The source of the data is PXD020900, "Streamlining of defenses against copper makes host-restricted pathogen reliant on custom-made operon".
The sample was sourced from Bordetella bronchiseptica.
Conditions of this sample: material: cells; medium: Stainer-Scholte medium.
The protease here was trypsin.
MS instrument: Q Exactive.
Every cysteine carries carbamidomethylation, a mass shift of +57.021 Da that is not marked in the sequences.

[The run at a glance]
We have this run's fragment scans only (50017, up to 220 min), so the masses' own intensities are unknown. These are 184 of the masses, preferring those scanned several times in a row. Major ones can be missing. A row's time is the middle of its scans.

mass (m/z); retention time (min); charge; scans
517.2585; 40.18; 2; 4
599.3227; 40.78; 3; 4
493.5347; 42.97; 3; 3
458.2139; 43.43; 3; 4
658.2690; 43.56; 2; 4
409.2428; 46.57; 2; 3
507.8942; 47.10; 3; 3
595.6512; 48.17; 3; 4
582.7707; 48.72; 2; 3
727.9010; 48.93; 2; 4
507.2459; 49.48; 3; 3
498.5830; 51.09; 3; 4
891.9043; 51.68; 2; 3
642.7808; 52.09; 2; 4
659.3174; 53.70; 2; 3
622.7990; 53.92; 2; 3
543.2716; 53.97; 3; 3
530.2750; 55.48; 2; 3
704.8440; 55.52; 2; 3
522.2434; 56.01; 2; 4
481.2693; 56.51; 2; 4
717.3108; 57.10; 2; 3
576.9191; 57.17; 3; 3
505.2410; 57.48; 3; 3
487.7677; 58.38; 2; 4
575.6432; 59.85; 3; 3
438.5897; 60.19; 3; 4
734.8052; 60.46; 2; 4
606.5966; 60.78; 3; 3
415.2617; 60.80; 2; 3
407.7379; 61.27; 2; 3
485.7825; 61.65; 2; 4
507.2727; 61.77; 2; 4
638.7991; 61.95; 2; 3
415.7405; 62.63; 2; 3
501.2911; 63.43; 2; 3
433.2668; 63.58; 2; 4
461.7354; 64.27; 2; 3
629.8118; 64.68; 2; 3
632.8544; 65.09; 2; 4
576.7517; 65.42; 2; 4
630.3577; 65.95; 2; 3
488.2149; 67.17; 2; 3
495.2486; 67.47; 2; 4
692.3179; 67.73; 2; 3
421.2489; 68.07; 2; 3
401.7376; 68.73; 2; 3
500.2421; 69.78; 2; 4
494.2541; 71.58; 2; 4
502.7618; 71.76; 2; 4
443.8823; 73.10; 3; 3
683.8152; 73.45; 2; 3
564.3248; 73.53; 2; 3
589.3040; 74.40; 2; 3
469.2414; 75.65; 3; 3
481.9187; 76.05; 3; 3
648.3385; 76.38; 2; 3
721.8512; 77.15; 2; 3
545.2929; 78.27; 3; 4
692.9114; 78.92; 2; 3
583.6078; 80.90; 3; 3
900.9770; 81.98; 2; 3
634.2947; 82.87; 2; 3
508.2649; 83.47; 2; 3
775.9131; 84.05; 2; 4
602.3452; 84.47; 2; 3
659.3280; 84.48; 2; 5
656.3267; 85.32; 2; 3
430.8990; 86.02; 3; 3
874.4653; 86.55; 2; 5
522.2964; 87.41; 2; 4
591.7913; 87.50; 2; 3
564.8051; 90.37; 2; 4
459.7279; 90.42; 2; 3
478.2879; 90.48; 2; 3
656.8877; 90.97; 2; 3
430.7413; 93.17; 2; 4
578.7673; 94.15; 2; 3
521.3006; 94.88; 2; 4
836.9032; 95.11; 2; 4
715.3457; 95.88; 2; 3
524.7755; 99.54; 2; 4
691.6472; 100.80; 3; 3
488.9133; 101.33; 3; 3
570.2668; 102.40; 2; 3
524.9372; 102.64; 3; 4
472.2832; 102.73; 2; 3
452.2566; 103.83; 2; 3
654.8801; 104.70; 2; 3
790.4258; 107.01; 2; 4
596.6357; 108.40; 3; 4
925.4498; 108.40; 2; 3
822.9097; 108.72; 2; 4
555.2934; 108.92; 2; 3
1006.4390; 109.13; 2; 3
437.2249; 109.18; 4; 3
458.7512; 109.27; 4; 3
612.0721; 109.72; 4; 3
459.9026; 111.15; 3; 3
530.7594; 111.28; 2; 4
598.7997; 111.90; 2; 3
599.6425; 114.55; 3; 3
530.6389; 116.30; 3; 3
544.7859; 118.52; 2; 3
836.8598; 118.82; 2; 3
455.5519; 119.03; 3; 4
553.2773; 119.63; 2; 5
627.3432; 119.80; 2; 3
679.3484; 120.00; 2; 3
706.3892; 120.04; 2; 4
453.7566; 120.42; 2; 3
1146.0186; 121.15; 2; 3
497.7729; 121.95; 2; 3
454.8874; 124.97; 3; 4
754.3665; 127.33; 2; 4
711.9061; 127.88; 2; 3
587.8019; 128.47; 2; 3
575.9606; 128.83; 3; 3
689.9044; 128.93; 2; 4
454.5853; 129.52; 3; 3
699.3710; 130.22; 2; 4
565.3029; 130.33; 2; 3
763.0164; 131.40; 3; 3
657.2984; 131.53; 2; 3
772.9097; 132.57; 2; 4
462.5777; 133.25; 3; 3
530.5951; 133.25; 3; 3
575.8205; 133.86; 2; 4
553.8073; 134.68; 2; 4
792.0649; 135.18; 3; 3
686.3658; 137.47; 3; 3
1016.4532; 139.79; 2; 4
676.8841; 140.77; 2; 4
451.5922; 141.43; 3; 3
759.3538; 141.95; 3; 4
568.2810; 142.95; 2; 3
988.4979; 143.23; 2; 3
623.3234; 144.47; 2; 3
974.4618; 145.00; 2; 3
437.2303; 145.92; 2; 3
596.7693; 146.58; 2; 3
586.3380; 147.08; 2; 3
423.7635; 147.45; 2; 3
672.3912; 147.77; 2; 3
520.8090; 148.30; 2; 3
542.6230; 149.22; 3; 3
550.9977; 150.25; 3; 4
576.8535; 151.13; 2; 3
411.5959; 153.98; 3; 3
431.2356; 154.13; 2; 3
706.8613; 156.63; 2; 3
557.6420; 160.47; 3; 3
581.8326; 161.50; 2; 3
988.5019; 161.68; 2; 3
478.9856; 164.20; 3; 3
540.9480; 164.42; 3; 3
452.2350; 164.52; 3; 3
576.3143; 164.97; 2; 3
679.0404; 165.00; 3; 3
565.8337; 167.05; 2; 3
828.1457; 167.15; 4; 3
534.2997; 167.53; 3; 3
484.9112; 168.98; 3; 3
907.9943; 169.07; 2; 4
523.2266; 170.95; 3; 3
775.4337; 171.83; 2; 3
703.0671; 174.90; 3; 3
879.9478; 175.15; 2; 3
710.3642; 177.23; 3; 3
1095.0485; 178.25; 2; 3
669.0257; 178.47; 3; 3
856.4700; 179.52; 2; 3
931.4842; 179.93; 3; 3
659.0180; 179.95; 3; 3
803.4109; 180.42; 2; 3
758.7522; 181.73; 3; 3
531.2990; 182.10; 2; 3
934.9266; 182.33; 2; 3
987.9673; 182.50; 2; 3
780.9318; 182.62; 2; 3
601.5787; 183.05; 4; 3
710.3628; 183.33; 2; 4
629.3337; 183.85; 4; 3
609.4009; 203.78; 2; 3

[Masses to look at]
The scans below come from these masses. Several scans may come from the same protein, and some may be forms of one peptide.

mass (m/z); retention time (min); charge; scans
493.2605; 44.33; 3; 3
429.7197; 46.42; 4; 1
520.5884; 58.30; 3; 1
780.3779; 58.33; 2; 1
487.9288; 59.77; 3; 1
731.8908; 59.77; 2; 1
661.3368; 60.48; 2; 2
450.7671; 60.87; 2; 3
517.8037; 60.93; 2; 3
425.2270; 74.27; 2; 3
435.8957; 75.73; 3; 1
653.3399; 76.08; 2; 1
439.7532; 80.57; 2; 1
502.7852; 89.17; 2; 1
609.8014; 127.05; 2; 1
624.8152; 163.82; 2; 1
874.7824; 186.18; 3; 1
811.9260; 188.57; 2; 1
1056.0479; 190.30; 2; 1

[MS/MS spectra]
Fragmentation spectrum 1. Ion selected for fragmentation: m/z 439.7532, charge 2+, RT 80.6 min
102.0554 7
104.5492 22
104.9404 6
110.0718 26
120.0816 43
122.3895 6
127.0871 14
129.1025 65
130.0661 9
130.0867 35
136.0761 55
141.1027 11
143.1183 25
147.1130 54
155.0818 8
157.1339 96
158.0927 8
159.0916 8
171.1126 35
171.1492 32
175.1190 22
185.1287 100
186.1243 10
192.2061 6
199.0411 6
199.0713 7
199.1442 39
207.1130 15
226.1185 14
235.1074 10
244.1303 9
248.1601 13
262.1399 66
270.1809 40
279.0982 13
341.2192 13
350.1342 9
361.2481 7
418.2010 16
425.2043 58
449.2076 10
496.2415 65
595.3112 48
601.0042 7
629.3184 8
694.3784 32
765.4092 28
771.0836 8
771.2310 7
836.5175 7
First choice: IAVVAYDK
Match confidence: very strong
Protein: Transcription termination/antitermination protein NusA (nusA, A0ABR4RBE2)
Assigned peaks: y1+ = 147.1130; y2+ = 262.1399; y3+ = 425.2043; y4+ = 496.2415; y5+ = 595.3112; y6+ = 694.3784; y7+ = 765.4092; b2+ = 185.1287; y1-H2O+ = 129.1025; y1-NH3+ = 130.0867; y2-H2O+ = 244.1303; a2+ = 157.1339; internal AV-CO = 143.1183; internal AV = 171.1126; internal VV-CO = 171.1492; internal VV = 199.1442; internal AY-CO = 207.1130; internal AY = 235.1074; internal AVV = 270.1809; internal YD = 279.0982; internal AVVA = 341.2192; internal AYD = 350.1342; imm Y = 136.0761

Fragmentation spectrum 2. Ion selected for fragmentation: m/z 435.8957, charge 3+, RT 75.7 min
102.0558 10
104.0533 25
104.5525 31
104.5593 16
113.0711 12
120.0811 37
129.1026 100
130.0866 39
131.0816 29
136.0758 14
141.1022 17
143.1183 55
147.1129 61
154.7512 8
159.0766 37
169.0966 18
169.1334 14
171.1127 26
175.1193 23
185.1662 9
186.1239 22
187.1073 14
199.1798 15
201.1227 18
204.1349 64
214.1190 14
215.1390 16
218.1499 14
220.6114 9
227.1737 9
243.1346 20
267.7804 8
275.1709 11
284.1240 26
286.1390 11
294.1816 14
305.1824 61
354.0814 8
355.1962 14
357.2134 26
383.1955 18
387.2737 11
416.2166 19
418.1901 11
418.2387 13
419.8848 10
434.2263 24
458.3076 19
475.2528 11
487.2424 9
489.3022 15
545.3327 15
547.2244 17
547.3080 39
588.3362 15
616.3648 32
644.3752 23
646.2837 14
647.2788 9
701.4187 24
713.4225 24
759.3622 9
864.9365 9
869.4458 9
First choice: MDKGDVIIETGK
Match confidence: very strong
Protein: Transcription termination/antitermination protein NusA (nusA, A0ABR4RBE2)
Assigned peaks: y1+ = 147.1129; y2+ = 204.1349; y3+ = 305.1824; y4+ = 434.2263; y5+ = 547.3080; b5+ = 547.2244; b6+ = 646.2837; b7+ = 759.3622; y1-H2O+ = 129.1026; y1-NH3+ = 130.0866; y2-H2O+ = 186.1239; y2-NH3+ = 187.1073; y4-H2O+ = 416.2166; imm E = 102.0558; imm M = 104.0533

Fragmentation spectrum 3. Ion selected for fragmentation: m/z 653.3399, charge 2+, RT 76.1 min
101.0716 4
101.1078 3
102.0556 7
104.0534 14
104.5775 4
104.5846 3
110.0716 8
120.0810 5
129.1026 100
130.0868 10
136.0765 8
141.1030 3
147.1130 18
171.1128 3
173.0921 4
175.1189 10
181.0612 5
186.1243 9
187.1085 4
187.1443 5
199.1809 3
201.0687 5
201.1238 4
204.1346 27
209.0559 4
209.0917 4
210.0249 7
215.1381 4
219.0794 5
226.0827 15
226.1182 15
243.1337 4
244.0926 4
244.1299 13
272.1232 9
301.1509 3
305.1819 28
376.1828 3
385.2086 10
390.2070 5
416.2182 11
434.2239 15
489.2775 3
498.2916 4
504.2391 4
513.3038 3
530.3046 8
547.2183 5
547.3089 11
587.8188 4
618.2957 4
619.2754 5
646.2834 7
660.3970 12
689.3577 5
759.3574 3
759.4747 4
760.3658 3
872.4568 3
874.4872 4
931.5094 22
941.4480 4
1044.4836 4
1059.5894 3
Same neutral mass as scan 2, in a different charge state and at about the same time. Shared peaks include that scan's b5+, b6+, y1+, y2+, y3+, y4+ and y5+.
First choice: MDKGDVIIETGK
Match confidence: very strong
Protein: Transcription termination/antitermination protein NusA (nusA, A0ABR4RBE2)
Assigned peaks: y1+ = 147.1130; y2+ = 204.1346; y3+ = 305.1819; y4+ = 434.2239; y5+ = 547.3089; y6+ = 660.3970; y8+ = 874.4872; y9+ = 931.5094; y10++ = 530.3046; y11++ = 587.8188; b5+ = 547.2183; b6+ = 646.2834; b8+ = 872.4568; y1-H2O+ = 129.1026; y1-NH3+ = 130.0868; y2-H2O+ = 186.1243; y2-NH3+ = 187.1085; y4-H2O+ = 416.2182; a2+ = 219.0794; a6+ = 618.2957; internal GDV = 272.1232; internal DKG = 301.1509; internal GDVI = 385.2086; imm K = 101.1078; imm E = 102.0556; imm M = 104.0534

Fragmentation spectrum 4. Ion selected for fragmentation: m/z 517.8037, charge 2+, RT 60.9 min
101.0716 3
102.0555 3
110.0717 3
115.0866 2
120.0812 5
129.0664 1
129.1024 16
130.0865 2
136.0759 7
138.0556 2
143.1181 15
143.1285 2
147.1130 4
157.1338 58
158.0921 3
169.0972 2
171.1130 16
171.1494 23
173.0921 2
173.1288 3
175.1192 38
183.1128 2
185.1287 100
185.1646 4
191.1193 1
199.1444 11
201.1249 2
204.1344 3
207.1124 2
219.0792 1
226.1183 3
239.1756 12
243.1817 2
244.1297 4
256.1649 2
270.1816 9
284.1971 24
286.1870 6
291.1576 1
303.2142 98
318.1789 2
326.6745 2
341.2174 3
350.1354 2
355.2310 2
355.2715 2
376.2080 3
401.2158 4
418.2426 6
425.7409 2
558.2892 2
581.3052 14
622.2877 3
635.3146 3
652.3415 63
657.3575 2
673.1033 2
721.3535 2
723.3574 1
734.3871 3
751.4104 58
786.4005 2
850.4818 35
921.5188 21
Relative to scan 1, the neutral mass is about 156.10 Da heavier. Shared peaks include scan 1's b2+. Moved by the same mass: that scan's y1+ to 303.2142 (y2+ here), y2+ to 418.2426 (y3+ here), y3+ to 581.3052 (y4+ here), y4+ to 652.3415 (y5+ here), y5+ to 751.4104 (y6+ here).
First choice: IAVVAYDKR
Match confidence: very strong
Protein: Transcription termination/antitermination protein NusA (nusA, A0ABR4RBE2)
Assigned peaks: y1+ = 175.1192; y2+ = 303.2142; y3+ = 418.2426; y4+ = 581.3052; y4++ = 291.1576; y5+ = 652.3415; y5++ = 326.6745; y6+ = 751.4104; y6++ = 376.2080; y7+ = 850.4818; y7++ = 425.7409; y8+ = 921.5188; b2+ = 185.1287; b3+ = 284.1971; y1-NH3+ = 158.0921; y2-NH3+ = 286.1870; y3-NH3+ = 401.2158; y5-NH3+ = 635.3146; y6-NH3+ = 734.3871; a2+ = 157.1338; internal AV-CO = 143.1181; internal AV = 171.1130; internal VV-CO = 171.1494; internal VV = 199.1444; internal DK = 244.1297; internal AVV = 270.1816; internal AVVA = 341.2174; internal AYD = 350.1354; imm Y = 136.0759

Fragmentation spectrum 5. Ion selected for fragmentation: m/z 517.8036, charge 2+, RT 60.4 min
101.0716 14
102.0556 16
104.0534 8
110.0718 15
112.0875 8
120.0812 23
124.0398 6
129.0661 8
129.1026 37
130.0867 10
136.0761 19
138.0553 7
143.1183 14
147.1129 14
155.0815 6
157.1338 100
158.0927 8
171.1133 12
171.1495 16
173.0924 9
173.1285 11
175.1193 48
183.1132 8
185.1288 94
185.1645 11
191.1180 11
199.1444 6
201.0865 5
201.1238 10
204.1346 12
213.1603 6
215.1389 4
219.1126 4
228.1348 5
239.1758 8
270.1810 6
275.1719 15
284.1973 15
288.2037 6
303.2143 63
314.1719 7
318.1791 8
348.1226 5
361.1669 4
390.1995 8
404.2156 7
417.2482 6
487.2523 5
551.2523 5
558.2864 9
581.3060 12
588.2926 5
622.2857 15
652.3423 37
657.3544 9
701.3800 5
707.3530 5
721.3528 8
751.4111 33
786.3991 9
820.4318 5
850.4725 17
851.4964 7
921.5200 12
The same precursor as scan 4. The peaks in common include scan 4's b3+, y1+, y2+, y4+, y5+, y6+, y7+ and y8+.
First choice: IAVVAYDKR
Match confidence: very strong
Protein: Transcription termination/antitermination protein NusA (nusA, A0ABR4RBE2)
Assigned peaks: y1+ = 175.1193; y2+ = 303.2143; y4+ = 581.3060; y5+ = 652.3423; y6+ = 751.4111; y7+ = 850.4725; y8+ = 921.5200; b2+ = 185.1288; b3+ = 284.1973; y1-NH3+ = 158.0927; a2+ = 157.1338; internal AV-CO = 143.1183; internal AV = 171.1133; internal VV-CO = 171.1495; internal VV = 199.1444; internal AVV = 270.1810; imm R-NH3 = 112.0875; imm Y = 136.0761
Looks chimeric with: ALEVAM[Oxidation]EAGK, charge 2, m/z 517.77; its peaks: y1+ = 147.1129; y2+ = 204.1346; y3+ = 275.1719; b3+ = 314.1719; y4+ = 404.2156; y5+ = 551.2523; y6+ = 622.2857; y7+ = 721.3528

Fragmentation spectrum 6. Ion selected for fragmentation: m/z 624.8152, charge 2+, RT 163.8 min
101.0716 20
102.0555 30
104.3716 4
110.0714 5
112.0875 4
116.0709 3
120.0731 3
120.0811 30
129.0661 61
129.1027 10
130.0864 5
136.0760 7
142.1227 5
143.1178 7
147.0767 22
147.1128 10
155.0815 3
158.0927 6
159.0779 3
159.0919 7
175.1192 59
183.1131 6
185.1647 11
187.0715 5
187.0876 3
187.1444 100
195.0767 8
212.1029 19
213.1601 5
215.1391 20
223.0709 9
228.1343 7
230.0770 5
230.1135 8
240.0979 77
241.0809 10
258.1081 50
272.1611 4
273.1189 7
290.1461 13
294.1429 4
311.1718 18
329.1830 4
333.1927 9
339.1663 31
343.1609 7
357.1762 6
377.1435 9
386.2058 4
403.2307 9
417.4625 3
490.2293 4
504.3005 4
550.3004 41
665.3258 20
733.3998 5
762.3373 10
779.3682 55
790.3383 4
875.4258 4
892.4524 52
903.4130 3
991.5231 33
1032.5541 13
First choice: EQVLNDFLDR
Match confidence: very strong
Protein: Transcription termination/antitermination protein NusA (nusA, A0ABR4RBE2)
Assigned peaks: y1+ = 175.1192; y2+ = 290.1461; y3+ = 403.2307; y4+ = 550.3004; y5+ = 665.3258; y6+ = 779.3682; y7+ = 892.4524; y8+ = 991.5231; b2+ = 258.1081; b3+ = 357.1762; y1-NH3+ = 158.0927; y2-NH3+ = 273.1189; y3-NH3+ = 386.2058; y6-NH3+ = 762.3373; y7-NH3+ = 875.4258; b2-H2O+ = 240.0979; b2-NH3+ = 241.0809; b3-H2O+ = 339.1663; a1+ = 102.0555; a2+ = 230.1135; a3+ = 329.1830; internal VL-CO = 185.1647; internal VL = 213.1601; internal QV = 228.1343; internal ND = 230.0770; internal LND = 343.1609; internal NDF = 377.1435; internal LNDF = 490.2293; imm Q = 101.0716; imm R-NH3 = 112.0875; imm F = 120.0811

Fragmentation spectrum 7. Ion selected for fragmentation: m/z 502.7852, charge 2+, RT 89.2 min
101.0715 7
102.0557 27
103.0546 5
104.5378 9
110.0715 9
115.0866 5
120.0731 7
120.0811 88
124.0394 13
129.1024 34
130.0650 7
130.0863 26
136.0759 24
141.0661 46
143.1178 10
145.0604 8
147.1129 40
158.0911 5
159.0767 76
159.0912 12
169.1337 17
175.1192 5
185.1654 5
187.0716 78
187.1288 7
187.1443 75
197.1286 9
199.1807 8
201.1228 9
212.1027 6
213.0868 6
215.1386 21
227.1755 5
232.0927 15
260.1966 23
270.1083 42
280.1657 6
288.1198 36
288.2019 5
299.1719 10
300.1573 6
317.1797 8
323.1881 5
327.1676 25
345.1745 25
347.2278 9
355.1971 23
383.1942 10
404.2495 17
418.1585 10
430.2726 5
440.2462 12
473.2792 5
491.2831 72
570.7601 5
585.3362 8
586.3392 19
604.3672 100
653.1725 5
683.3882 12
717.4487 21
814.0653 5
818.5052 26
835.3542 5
First choice: GETIISGSIK
Match confidence: very strong
Protein: Transcription termination/antitermination protein NusA (nusA, A0ABR4RBE2)
Assigned peaks: y1+ = 147.1129; y2+ = 260.1966; y3+ = 347.2278; y4+ = 404.2495; y5+ = 491.2831; y6+ = 604.3672; y7+ = 717.4487; y8+ = 818.5052; b2+ = 187.0716; b3+ = 288.1198; y1-H2O+ = 129.1024; y1-NH3+ = 130.0863; y5-H2O+ = 473.2792; b3-H2O+ = 270.1083; b4-H2O+ = 383.1942; a2+ = 159.0767; internal SG = 145.0604; internal TI-CO = 187.1443; internal TI-H2O = 197.1286; internal II-CO = 199.1807; internal IS = 201.1228; internal TI = 215.1386; internal II = 227.1755; internal SGS = 232.0927; internal ISGS = 345.1745; imm E = 102.0557

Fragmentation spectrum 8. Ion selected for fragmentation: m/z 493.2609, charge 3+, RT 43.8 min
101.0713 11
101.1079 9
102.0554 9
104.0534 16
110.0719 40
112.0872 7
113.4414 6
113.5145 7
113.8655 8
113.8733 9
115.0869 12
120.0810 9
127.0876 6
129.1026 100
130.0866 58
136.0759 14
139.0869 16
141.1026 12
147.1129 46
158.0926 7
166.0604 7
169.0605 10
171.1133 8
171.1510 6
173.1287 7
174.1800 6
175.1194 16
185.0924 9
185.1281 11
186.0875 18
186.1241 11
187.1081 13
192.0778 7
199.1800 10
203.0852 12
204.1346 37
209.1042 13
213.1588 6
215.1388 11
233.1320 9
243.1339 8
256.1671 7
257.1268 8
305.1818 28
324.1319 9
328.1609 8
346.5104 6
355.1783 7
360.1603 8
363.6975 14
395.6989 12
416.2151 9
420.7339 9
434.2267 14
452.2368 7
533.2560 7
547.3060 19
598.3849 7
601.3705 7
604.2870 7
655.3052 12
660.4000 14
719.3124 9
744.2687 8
Relative to scan 2, this peptide measures about 172.10 Da heavier. Recurring here: that scan's y1+, y2+, y3+, y4+ and y5+. Shifted by that mass: scan 2's b5+ to 719.3124 (b6+ here).
First choice: RM[Oxidation]DKGDVIIETGK
Match confidence: very strong
Protein: Transcription termination/antitermination protein NusA (nusA, A0ABR4RBE2)
Assigned peaks: y1+ = 147.1129; y2+ = 204.1346; y3+ = 305.1818; y4+ = 434.2267; y5+ = 547.3060; y6+ = 660.4000; b5+ = 604.2870; b6+ = 719.3124; b6++ = 360.1603; y1-H2O+ = 129.1026; y1-NH3+ = 130.0866; y2-H2O+ = 186.1241; y2-NH3+ = 187.1081; y4-H2O+ = 416.2151; y4-NH3++ = 209.1042; imm K = 101.1079; imm E = 102.0554; imm M = 104.0534; imm R-NH3 = 112.0872

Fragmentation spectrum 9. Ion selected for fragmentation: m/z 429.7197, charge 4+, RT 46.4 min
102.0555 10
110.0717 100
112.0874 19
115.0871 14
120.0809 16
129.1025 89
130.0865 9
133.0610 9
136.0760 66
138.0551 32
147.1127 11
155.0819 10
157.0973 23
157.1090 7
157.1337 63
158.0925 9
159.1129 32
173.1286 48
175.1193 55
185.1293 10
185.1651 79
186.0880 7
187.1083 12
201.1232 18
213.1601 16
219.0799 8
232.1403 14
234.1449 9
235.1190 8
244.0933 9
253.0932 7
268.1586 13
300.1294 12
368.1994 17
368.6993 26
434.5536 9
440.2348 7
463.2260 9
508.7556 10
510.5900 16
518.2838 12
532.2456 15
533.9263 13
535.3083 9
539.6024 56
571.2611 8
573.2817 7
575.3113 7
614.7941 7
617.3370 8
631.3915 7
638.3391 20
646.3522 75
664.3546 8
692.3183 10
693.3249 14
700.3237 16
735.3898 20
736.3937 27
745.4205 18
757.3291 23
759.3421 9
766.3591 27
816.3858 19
First choice: VSIDRETGGHEGFRR
Match confidence: very strong
Protein: Transcription termination/antitermination protein NusA (nusA, A0ABR4RBE2)
Assigned peaks: y1+ = 175.1193; y4+ = 535.3083; y4++ = 268.1586; y5+ = 664.3546; y9++ = 508.7556; y10++ = 573.2817; y11+++ = 434.5536; y13+++ = 510.5900; y14+++ = 539.6024; b2+ = 187.1083; b13++ = 693.3249; y1-H2O+ = 157.1090; y1-NH3+ = 158.0925; y4-NH3+ = 518.2838; y12-NH3++ = 700.3237; a2+ = 159.1129; imm E = 102.0555; imm H = 110.0717; imm R-NH3 = 112.0874; imm F = 120.0809

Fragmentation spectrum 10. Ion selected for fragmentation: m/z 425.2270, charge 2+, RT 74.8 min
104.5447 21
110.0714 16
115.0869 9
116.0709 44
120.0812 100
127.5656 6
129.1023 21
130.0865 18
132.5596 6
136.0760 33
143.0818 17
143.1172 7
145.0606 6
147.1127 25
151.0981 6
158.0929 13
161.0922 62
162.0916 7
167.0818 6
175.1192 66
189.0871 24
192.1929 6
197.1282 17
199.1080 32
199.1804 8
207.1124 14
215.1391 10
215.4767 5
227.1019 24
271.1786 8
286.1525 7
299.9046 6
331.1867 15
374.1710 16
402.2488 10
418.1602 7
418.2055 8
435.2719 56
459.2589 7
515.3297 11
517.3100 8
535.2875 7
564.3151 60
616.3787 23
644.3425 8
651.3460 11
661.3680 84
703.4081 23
First choice: TSPEFIR
Match confidence: strong
Protein: Transcription termination/antitermination protein NusA (nusA, A0ABR4RBE2)
Assigned peaks: y1+ = 175.1192; y3+ = 435.2719; y4+ = 564.3151; y5+ = 661.3680; y5++ = 331.1867; b2+ = 189.0871; y1-NH3+ = 158.0929; y2-NH3+ = 271.1786; y5-NH3+ = 644.3425; a2+ = 161.0922; internal PE-CO = 199.1080; internal PE = 227.1019; internal PEF = 374.1710; imm F = 120.0812
Looks chimeric with: FSTLVQR, charge 2, m/z 425.74; its peaks: y3+ = 402.2488; y4+ = 515.3297; y5+ = 616.3787; y6+ = 703.4081

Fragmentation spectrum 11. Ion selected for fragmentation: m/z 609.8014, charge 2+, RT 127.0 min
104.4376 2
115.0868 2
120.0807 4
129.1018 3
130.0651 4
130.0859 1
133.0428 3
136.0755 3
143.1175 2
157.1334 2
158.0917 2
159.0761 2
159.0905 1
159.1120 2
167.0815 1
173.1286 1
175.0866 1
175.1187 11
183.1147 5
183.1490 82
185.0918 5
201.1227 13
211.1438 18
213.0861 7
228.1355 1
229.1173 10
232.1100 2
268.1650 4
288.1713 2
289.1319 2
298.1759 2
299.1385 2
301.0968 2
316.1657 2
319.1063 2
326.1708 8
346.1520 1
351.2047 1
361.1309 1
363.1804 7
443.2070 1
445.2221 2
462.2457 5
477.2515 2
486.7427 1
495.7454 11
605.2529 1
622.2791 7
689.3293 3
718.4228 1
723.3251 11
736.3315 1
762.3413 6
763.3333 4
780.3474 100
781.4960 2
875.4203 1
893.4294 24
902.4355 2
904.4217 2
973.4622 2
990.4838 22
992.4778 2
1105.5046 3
First choice: IDPIGTCVGMR
Match confidence: very strong
Protein: Transcription termination/antitermination protein NusA (nusA, A0ABR4RBE2)
Assigned peaks: y1+ = 175.1187; y3+ = 363.1804; y4+ = 462.2457; y5+ = 622.2791; y6+ = 723.3251; y7+ = 780.3474; y8+ = 893.4294; y9+ = 990.4838; y9++ = 495.7454; y10+ = 1105.5046; b2+ = 229.1173; b3+ = 326.1708; y1-NH3+ = 158.0917; y2-NH3+ = 289.1319; y3-NH3+ = 346.1520; y4-NH3+ = 445.2221; y5-NH3+ = 605.2529; y7-H2O+ = 762.3413; y8-H2O+ = 875.4203; y9-NH3+ = 973.4622; y9-H2O++ = 486.7427; a2+ = 201.1227; a3+ = 298.1759; internal GT = 159.0761; internal PI-CO = 183.1490; internal DP-CO = 185.0918; internal PI = 211.1438; internal DP = 213.0861; internal PIG = 268.1650; internal GTC-H2O = 301.0968; internal GTC = 319.1063; imm C(cam) = 133.0428

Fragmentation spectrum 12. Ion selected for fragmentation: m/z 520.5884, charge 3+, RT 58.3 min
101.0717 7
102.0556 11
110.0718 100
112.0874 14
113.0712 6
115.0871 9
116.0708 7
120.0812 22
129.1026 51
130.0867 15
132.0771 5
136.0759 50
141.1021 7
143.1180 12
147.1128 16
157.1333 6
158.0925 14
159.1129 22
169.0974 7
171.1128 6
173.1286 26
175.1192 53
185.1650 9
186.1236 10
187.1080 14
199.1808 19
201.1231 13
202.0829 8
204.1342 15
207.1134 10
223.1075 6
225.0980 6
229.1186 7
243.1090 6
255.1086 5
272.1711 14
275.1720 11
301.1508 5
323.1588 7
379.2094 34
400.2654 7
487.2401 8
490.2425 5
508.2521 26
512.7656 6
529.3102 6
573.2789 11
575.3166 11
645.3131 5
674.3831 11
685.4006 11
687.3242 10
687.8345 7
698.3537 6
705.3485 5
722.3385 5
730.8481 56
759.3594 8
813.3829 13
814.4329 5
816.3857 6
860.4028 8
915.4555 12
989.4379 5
Relative to scan 9, the neutral mass is about 156.11 Da lighter. Shared peaks include that scan's b2+ and y1+. Shifted by that mass: scan 9's y4+ to 379.2094 (y3+ here), y5+ to 508.2521 (y4+ here).
First choice: VSIDRETGGHEGFR
Match confidence: very strong
Protein: Transcription termination/antitermination protein NusA (nusA, A0ABR4RBE2)
Assigned peaks: y1+ = 175.1192; y3+ = 379.2094; y4+ = 508.2521; y5+ = 645.3131; y5++ = 323.1588; y7+ = 759.3594; y8+ = 860.4028; y9+ = 989.4379; y10++ = 573.2789; y13++ = 730.8481; b2+ = 187.1080; b9+ = 915.4555; y1-NH3+ = 158.0925; y4-H2O+ = 490.2425; y13-NH3++ = 722.3385; b2-H2O+ = 169.0974; a2+ = 159.1129; internal SI-CO = 173.1286; internal SI = 201.1231; internal ID = 229.1186; imm E = 102.0556; imm H = 110.0718; imm R-NH3 = 112.0874; imm F = 120.0812

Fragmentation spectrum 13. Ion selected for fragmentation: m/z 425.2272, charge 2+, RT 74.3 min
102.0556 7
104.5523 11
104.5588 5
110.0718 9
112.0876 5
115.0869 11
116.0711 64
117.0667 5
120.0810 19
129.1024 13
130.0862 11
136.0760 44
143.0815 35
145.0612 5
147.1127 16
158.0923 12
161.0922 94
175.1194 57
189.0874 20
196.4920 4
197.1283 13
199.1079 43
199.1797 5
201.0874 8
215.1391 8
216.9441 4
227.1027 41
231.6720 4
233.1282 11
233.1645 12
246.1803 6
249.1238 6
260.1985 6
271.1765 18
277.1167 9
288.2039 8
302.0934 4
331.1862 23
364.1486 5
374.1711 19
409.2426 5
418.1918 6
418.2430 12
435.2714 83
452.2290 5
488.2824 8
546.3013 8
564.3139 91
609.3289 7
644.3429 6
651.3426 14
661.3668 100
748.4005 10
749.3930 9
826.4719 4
The same precursor as scan 10. Shared peaks include scan 10's b2+, y1+, y3+, y4+, y5+ and y5++.
First choice: TSPEFIR
Match confidence: very strong
Protein: Transcription termination/antitermination protein NusA (nusA, A0ABR4RBE2)
Assigned peaks: y1+ = 175.1194; y2+ = 288.2039; y3+ = 435.2714; y4+ = 564.3139; y5+ = 661.3668; y5++ = 331.1862; y6+ = 748.4005; b2+ = 189.0874; y1-NH3+ = 158.0923; y2-NH3+ = 271.1765; y3-NH3+ = 418.2430; y4-H2O+ = 546.3013; y5-NH3+ = 644.3429; a2+ = 161.0922; internal PE-CO = 199.1079; internal PE = 227.1027; internal EF-CO = 249.1238; internal EF = 277.1167; internal PEF = 374.1711; imm E = 102.0556; imm R-NH3 = 112.0876; imm F = 120.0810

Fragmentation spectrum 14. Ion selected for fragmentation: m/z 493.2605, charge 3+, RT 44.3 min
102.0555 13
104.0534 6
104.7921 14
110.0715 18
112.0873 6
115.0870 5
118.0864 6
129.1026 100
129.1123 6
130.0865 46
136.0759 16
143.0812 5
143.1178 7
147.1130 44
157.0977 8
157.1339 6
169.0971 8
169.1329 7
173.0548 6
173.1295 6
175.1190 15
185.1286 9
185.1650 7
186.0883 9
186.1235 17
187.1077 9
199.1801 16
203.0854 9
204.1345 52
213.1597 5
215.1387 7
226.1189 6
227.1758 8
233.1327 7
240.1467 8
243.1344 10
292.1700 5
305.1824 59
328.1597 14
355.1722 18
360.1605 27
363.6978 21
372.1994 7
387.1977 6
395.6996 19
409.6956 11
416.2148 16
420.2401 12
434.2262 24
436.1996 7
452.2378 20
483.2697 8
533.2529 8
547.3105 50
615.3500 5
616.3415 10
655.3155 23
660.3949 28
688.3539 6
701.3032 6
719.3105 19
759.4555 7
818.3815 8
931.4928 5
The same precursor as scan 8. Recurring here: scan 8's b6+, b6++, y1+, y2+, y3+, y4+, y5+ and y6+.
First choice: RM[Oxidation]DKGDVIIETGK
Match confidence: very strong
Protein: Transcription termination/antitermination protein NusA (nusA, A0ABR4RBE2)
Assigned peaks: y1+ = 147.1130; y2+ = 204.1345; y3+ = 305.1824; y4+ = 434.2262; y5+ = 547.3105; y6+ = 660.3949; y7+ = 759.4555; b6+ = 719.3105; b6++ = 360.1605; b7+ = 818.3815; b7++ = 409.6956; y1-H2O+ = 129.1026; y1-NH3+ = 130.0865; y2-H2O+ = 186.1235; y2-NH3+ = 187.1077; y4-H2O+ = 416.2148; b2-CH4SO+ = 240.1467; b3-CH4SO+ = 355.1722; b4-CH4SO+ = 483.2697; b6-CH4SO+ = 655.3155; b6-H2O+ = 701.3032; a1+ = 129.1123; internal GD = 173.0548; internal VI-CO = 185.1650; internal II-CO = 199.1801; internal VI = 213.1597; internal IE-CO = 215.1387; internal II = 227.1758; internal IE = 243.1344; imm E = 102.0555; imm M = 104.0534; imm R-NH3 = 112.0873

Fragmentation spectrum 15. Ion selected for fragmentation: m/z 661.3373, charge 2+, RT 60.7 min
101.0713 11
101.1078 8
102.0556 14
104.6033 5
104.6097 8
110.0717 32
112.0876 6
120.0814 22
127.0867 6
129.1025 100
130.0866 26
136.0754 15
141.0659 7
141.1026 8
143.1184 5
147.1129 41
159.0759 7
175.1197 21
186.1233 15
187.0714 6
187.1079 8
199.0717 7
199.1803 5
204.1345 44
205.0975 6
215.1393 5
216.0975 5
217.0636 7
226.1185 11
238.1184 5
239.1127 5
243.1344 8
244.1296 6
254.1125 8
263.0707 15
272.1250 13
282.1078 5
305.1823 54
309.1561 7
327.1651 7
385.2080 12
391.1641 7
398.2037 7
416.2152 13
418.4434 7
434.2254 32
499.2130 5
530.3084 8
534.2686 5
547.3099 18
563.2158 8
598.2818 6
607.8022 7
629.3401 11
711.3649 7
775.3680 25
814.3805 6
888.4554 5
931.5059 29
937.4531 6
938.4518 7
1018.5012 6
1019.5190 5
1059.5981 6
Relative to scan 2, this peptide measures about 15.99 Da heavier. The peaks in common include scan 2's y1+, y2+, y3+, y4+ and y5+. Shifted by that mass: that scan's b5+ to 563.2158, b7+ to 775.3680.
First choice: M[Oxidation]DKGDVIIETGK
Match confidence: very strong
Protein: Transcription termination/antitermination protein NusA (nusA, A0ABR4RBE2)
Assigned peaks: y1+ = 147.1129; y2+ = 204.1345; y3+ = 305.1823; y4+ = 434.2254; y5+ = 547.3099; y9+ = 931.5059; y10+ = 1059.5981; y10++ = 530.3084; b2+ = 263.0707; b3+ = 391.1641; b5+ = 563.2158; b7+ = 775.3680; b8+ = 888.4554; y1-H2O+ = 129.1025; y1-NH3+ = 130.0866; y2-H2O+ = 186.1233; y2-NH3+ = 187.1079; y4-H2O+ = 416.2152; b2-CH4SO+ = 199.0717; b3-CH4SO+ = 327.1651; b5-CH4SO+ = 499.2130; b6-CH4SO+ = 598.2818; b7-CH4SO+ = 711.3649; p-CH4SO++ = 629.3401; internal TG-H2O = 141.0659; internal TG = 159.0759; internal IE-CO = 215.1393; internal IE = 243.1344; internal DK = 244.1296; internal GDV = 272.1250; internal GDVI = 385.2080; imm K = 101.1078; imm E = 102.0556

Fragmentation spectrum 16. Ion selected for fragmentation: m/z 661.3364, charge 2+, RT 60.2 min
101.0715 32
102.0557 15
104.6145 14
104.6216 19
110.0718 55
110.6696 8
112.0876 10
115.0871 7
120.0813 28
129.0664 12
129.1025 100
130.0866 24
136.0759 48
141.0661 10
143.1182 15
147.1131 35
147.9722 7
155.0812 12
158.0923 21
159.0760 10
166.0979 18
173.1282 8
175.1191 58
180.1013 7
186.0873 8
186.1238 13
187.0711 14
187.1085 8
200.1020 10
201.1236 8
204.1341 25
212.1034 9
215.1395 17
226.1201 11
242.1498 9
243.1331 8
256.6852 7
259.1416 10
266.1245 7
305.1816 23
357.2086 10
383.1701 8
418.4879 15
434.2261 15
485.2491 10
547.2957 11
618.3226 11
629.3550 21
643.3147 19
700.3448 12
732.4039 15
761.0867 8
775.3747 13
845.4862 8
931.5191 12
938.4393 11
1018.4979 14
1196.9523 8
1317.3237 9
The same precursor as scan 15. Recurring here: that scan's b7+, y1+, y2+, y3+, y4+ and y9+.
First choice: M[Oxidation]DKGDVIIETGK
Match confidence: very strong
Protein: Transcription termination/antitermination protein NusA (nusA, A0ABR4RBE2)
Assigned peaks: y1+ = 147.1131; y2+ = 204.1341; y3+ = 305.1816; y4+ = 434.2261; y9+ = 931.5191; b7+ = 775.3747; y1-H2O+ = 129.1025; y1-NH3+ = 130.0866; y2-H2O+ = 186.1238; y2-NH3+ = 187.1085; imm E = 102.0557

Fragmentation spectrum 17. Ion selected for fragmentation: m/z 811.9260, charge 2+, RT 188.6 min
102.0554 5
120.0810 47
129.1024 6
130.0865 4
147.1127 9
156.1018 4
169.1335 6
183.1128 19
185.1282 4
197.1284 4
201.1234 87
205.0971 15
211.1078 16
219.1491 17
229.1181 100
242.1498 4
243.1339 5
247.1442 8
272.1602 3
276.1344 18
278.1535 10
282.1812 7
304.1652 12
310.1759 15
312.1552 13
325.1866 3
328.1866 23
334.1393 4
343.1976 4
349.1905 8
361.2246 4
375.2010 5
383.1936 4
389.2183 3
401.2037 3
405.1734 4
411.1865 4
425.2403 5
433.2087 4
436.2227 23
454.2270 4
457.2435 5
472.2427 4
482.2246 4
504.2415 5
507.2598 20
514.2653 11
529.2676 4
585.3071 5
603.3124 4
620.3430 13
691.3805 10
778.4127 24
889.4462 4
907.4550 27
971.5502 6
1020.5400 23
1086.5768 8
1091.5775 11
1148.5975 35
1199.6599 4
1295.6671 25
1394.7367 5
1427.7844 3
First choice: EVVFGALESALASAMK
Match confidence: very strong
Protein: Transcription termination/antitermination protein NusA (nusA, A0ABR4RBE2)
Assigned peaks: y1+ = 147.1127; y2+ = 278.1535; y3+ = 349.1905; y4+ = 436.2227; y5+ = 507.2598; y6+ = 620.3430; y7+ = 691.3805; y8+ = 778.4127; y9+ = 907.4550; y9++ = 454.2270; y10+ = 1020.5400; y11+ = 1091.5775; y12+ = 1148.5975; y13+ = 1295.6671; y14+ = 1394.7367; b2+ = 229.1181; b3+ = 328.1866; b6+ = 603.3124; y1-H2O+ = 129.1024; y1-NH3+ = 130.0865; y9-H2O+ = 889.4462; b2-H2O+ = 211.1078; b3-H2O+ = 310.1759; b4-H2O+ = 457.2435; b5-H2O+ = 514.2653; b6-H2O+ = 585.3071; a1+ = 102.0554; a2+ = 201.1234; internal AL = 185.1282; internal FG = 205.0971; internal VF-CO = 219.1491; internal GAL = 242.1498; internal LE = 243.1339; internal VF = 247.1442; internal SAL = 272.1602; internal FGA = 276.1344; internal VFG = 304.1652; internal SALA = 343.1976; internal VFGA = 375.2010; internal FGAL = 389.2183; internal ALES = 401.2037; imm F = 120.0810

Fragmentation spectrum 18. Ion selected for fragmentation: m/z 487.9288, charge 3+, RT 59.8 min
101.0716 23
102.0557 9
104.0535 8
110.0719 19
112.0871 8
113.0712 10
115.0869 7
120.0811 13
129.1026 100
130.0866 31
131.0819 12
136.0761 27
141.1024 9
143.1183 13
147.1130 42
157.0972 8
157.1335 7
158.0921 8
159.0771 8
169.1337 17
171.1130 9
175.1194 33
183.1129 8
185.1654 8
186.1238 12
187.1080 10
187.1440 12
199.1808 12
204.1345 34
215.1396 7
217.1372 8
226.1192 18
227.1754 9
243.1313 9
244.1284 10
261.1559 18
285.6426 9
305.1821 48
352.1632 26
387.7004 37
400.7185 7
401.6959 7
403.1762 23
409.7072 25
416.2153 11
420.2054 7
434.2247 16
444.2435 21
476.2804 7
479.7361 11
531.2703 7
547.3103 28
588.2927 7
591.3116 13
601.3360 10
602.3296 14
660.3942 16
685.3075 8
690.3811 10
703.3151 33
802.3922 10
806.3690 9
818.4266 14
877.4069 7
Compared with scan 14, this peptide measures about 16.00 Da lighter. Recurring here: scan 14's y1+, y2+, y3+, y4+, y5+ and y6+. Shifted by that mass, divided by the ion's charge: scan 14's b6+ to 703.3151, b6++ to 352.1632, b7+ to 802.3922, b7++ to 401.6959.
First choice: RMDKGDVIIETGK
Match confidence: very strong
Protein: Transcription termination/antitermination protein NusA (nusA, A0ABR4RBE2)
Assigned peaks: y1+ = 147.1130; y2+ = 204.1345; y3+ = 305.1821; y4+ = 434.2247; y5+ = 547.3103; y6+ = 660.3942; b3+ = 403.1762; b4+ = 531.2703; b5+ = 588.2927; b6+ = 703.3151; b6++ = 352.1632; b7+ = 802.3922; b7++ = 401.6959; y1-H2O+ = 129.1026; y1-NH3+ = 130.0866; y2-H2O+ = 186.1238; y2-NH3+ = 187.1080; y4-H2O+ = 416.2153; b5-H2O++ = 285.6426; b6-H2O+ = 685.3075; imm E = 102.0557; imm M = 104.0535; imm R-NH3 = 112.0871

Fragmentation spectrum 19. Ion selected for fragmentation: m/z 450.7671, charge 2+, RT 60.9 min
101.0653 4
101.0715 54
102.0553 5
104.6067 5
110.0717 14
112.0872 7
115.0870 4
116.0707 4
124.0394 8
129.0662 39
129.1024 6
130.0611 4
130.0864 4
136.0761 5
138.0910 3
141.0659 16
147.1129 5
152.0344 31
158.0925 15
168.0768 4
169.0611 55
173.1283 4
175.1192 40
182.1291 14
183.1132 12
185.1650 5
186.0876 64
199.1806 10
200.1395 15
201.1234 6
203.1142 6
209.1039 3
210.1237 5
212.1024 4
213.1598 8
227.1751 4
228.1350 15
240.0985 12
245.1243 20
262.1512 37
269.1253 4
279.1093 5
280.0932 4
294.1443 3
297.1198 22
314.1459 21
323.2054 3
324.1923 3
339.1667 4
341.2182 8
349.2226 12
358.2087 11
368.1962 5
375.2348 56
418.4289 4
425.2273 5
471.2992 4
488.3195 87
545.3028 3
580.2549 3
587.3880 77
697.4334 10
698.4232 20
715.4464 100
First choice: GQQVILSR
Match confidence: very strong
Protein: Transcription termination/antitermination protein NusA (nusA, A0ABR4RBE2)
Assigned peaks: y1+ = 175.1192; y2+ = 262.1512; y3+ = 375.2348; y4+ = 488.3195; y5+ = 587.3880; y6+ = 715.4464; b2+ = 186.0876; b3+ = 314.1459; y2-NH3+ = 245.1243; y3-NH3+ = 358.2087; y6-H2O+ = 697.4334; y6-NH3+ = 698.4232; y6-H2O++ = 349.2226; b2-H2O+ = 168.0768; b2-NH3+ = 169.0611; b3-NH3+ = 297.1198; a2+ = 158.0925; internal LS-CO = 173.1283; internal LS-H2O = 183.1132; internal VI-CO = 185.1650; internal IL-CO = 199.1806; internal QV-CO = 200.1395; internal LS = 201.1234; internal VI = 213.1598; internal IL = 227.1751; internal QV = 228.1350; internal QVI = 341.2182; imm Q = 101.0715; imm R-NH3 = 112.0872

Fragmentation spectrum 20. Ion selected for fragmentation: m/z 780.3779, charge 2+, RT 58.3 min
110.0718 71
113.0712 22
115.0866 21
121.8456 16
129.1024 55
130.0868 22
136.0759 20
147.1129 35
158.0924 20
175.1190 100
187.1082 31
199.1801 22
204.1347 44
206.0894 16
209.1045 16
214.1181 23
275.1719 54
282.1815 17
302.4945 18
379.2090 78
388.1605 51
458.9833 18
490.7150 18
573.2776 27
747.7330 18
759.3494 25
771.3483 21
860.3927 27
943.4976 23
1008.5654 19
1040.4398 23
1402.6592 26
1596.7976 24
Same neutral mass as scan 12, at another charge and at about the same time. The peaks in common include that scan's b2+, y1+, y3+, y7+, y8+ and y10++.
First choice: VSIDRETGGHEGFR
Match confidence: strong
Protein: Transcription termination/antitermination protein NusA (nusA, A0ABR4RBE2)
Assigned peaks: y1+ = 175.1190; y3+ = 379.2090; y7+ = 759.3494; y8+ = 860.3927; y10++ = 573.2776; b2+ = 187.1082; y1-NH3+ = 158.0924; b3-H2O+ = 282.1815; imm H = 110.0718

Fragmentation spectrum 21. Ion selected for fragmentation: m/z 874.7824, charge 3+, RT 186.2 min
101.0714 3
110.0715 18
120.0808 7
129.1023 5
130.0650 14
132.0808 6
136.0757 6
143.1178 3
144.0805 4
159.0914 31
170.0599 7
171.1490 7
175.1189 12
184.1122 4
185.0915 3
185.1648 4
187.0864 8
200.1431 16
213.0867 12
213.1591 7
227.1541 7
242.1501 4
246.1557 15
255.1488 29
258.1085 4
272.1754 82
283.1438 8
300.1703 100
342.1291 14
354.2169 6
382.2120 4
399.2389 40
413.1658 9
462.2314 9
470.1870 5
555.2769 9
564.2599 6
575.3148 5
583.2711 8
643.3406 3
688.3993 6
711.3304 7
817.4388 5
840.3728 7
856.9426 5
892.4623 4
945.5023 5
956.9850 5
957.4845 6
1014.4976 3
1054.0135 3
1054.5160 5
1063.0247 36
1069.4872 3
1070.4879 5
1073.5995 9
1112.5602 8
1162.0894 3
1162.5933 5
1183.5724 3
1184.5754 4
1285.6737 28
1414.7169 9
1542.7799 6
First choice: WLVVPDEAGLQEPDKQELLSEAR
Match confidence: very strong
Protein: Transcription termination/antitermination protein NusA (nusA, A0ABR4RBE2)
Assigned peaks: y1+ = 175.1189; y2+ = 246.1557; y4+ = 462.2314; y5+ = 575.3148; y6+ = 688.3993; y7+ = 817.4388; y8+ = 945.5023; y9+ = 1073.5995; y11+ = 1285.6737; y11++ = 643.3406; y12+ = 1414.7169; y13+ = 1542.7799; y15++ = 856.9426; y16++ = 892.4623; y17++ = 956.9850; y18++ = 1014.4976; y19++ = 1063.0247; y20++ = 1112.5602; y21++ = 1162.0894; b2+ = 300.1703; b3+ = 399.2389; y19-H2O++ = 1054.0135; y19-NH3++ = 1054.5160; a2+ = 272.1754; internal PD-CO = 185.0915; internal LV-CO = 185.1648; internal PD = 213.0867; internal LV = 213.1591; internal LQ = 242.1501; internal QE = 258.1085; internal PDE = 342.1291; internal PDEA = 413.1658; internal QEPD = 470.1870; internal PDEAGL = 583.2711; imm Q = 101.0714; imm W = 159.0914; y17++ isotope = 957.4845; y21++ isotope = 1162.5933

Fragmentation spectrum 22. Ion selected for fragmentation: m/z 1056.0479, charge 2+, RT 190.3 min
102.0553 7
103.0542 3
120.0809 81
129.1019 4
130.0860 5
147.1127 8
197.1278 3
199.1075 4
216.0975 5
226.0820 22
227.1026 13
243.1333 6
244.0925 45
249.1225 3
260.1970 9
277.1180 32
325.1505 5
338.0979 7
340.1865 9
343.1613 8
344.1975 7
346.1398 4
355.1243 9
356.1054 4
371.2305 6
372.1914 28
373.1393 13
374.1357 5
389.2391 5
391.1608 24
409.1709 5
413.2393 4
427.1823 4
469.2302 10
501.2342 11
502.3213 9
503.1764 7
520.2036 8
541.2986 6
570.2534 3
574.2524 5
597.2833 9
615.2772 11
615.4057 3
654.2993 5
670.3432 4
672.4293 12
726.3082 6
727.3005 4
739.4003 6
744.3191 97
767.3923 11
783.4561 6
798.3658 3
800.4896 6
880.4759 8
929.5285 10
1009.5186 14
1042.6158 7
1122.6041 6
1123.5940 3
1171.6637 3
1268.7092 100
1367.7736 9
First choice: [Gln->pyro-Glu]-QLFENEVPEIEQGLLEIK
Match confidence: very strong
Protein: Transcription termination/antitermination protein NusA (nusA, A0ABR4RBE2)
Assigned peaks: y1+ = 147.1127; y2+ = 260.1970; y3+ = 389.2391; y4+ = 502.3213; y5+ = 615.4057; y6+ = 672.4293; y7+ = 800.4896; y8+ = 929.5285; y9+ = 1042.6158; y10+ = 1171.6637; y11+ = 1268.7092; y12+ = 1367.7736; b3+ = 372.1914; b4+ = 501.2342; b5+ = 615.2772; b6+ = 744.3191; y1-H2O+ = 129.1019; y1-NH3+ = 130.0860; y3-H2O+ = 371.2305; y7-NH3+ = 783.4561; b6-H2O+ = 726.3082; a2+ = 197.1278; a3+ = 344.1975; internal PE-CO = 199.1075; internal EN-CO = 216.0975; internal EN-H2O = 226.0820; internal PE = 227.1026; internal EI = 243.1333; internal EN = 244.0925; internal FE-CO = 249.1225; internal FE = 277.1180; internal NEV-H2O = 325.1505; internal PEI = 340.1865; internal NEV = 343.1613; internal FEN = 391.1608; internal GLLE = 413.2393; internal PEIE = 469.2302; internal FENE = 520.2036; internal PEIEQ = 597.2833; imm E = 102.0553; imm F = 120.0809

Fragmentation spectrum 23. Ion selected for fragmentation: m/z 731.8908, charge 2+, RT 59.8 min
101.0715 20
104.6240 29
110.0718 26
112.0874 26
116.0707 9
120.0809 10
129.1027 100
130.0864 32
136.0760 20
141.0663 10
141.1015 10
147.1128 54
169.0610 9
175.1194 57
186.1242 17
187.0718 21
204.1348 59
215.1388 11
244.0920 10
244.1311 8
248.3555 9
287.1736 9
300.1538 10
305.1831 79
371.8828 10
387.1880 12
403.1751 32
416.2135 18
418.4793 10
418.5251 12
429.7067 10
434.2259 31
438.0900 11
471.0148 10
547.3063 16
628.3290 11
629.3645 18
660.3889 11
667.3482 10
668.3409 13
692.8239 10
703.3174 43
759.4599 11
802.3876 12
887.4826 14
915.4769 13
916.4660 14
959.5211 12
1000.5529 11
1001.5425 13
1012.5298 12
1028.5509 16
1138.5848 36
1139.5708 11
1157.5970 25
First choice: RMDKGDVIIETGK isolated at M+1
Match confidence: very strong
Protein: Transcription termination/antitermination protein NusA (nusA, A0ABR4RBE2)
Assigned peaks: y1+ = 147.1128; y2+ = 204.1348; y3+ = 305.1831; y4+ = 434.2259; y5+ = 547.3063; y6+ = 660.3889; y7+ = 759.4599; b3+ = 403.1751; b6+ = 703.3174; b7+ = 802.3876; b8+ = 915.4769; b9+ = 1028.5509; b10+ = 1157.5970; y1-H2O+ = 129.1027; y1-NH3+ = 130.0864; y2-H2O+ = 186.1242; y3-H2O+ = 287.1736; y4-H2O+ = 416.2135; b10-H2O+ = 1139.5708; a9+ = 1000.5529; internal DK = 244.1311; imm R-NH3 = 112.0874

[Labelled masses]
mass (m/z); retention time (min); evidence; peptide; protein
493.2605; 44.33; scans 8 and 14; RM[Oxidation]DKGDVIIETGK; nusA
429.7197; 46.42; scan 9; VSIDRETGGHEGFRR; nusA
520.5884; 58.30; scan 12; VSIDRETGGHEGFR; nusA
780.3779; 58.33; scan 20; VSIDRETGGHEGFR; nusA
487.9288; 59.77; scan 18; RMDKGDVIIETGK; nusA
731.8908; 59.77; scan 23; RMDKGDVIIETGK isolated at M+1; nusA
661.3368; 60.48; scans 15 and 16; M[Oxidation]DKGDVIIETGK; nusA
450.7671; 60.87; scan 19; GQQVILSR; nusA
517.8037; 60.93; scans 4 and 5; IAVVAYDKR; nusA
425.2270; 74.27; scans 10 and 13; TSPEFIR; nusA
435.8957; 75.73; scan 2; MDKGDVIIETGK; nusA
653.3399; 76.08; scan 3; MDKGDVIIETGK; nusA
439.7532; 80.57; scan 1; IAVVAYDK; nusA
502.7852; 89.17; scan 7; GETIISGSIK; nusA
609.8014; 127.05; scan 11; IDPIGTCVGMR; nusA
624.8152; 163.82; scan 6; EQVLNDFLDR; nusA
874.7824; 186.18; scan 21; WLVVPDEAGLQEPDKQELLSEAR; nusA
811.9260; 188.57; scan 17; EVVFGALESALASAMK; nusA
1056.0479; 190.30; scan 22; [Gln->pyro-Glu]-QLFENEVPEIEQGLLEIK; nusA

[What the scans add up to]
- Scans 1, 2, 3, 4, 5, 6, 7, 8, 9, 10, 11, 12, 13, 14, 15, 16, 17, 18, 19, 20, 21, 22 and 23: 14 peptides of Transcription termination/antitermination protein NusA (nusA, A0ABR4RBE2). These scans cover residues 21-36, 47-84, 127-159, 194-226 and 238-257 of its 492 residues.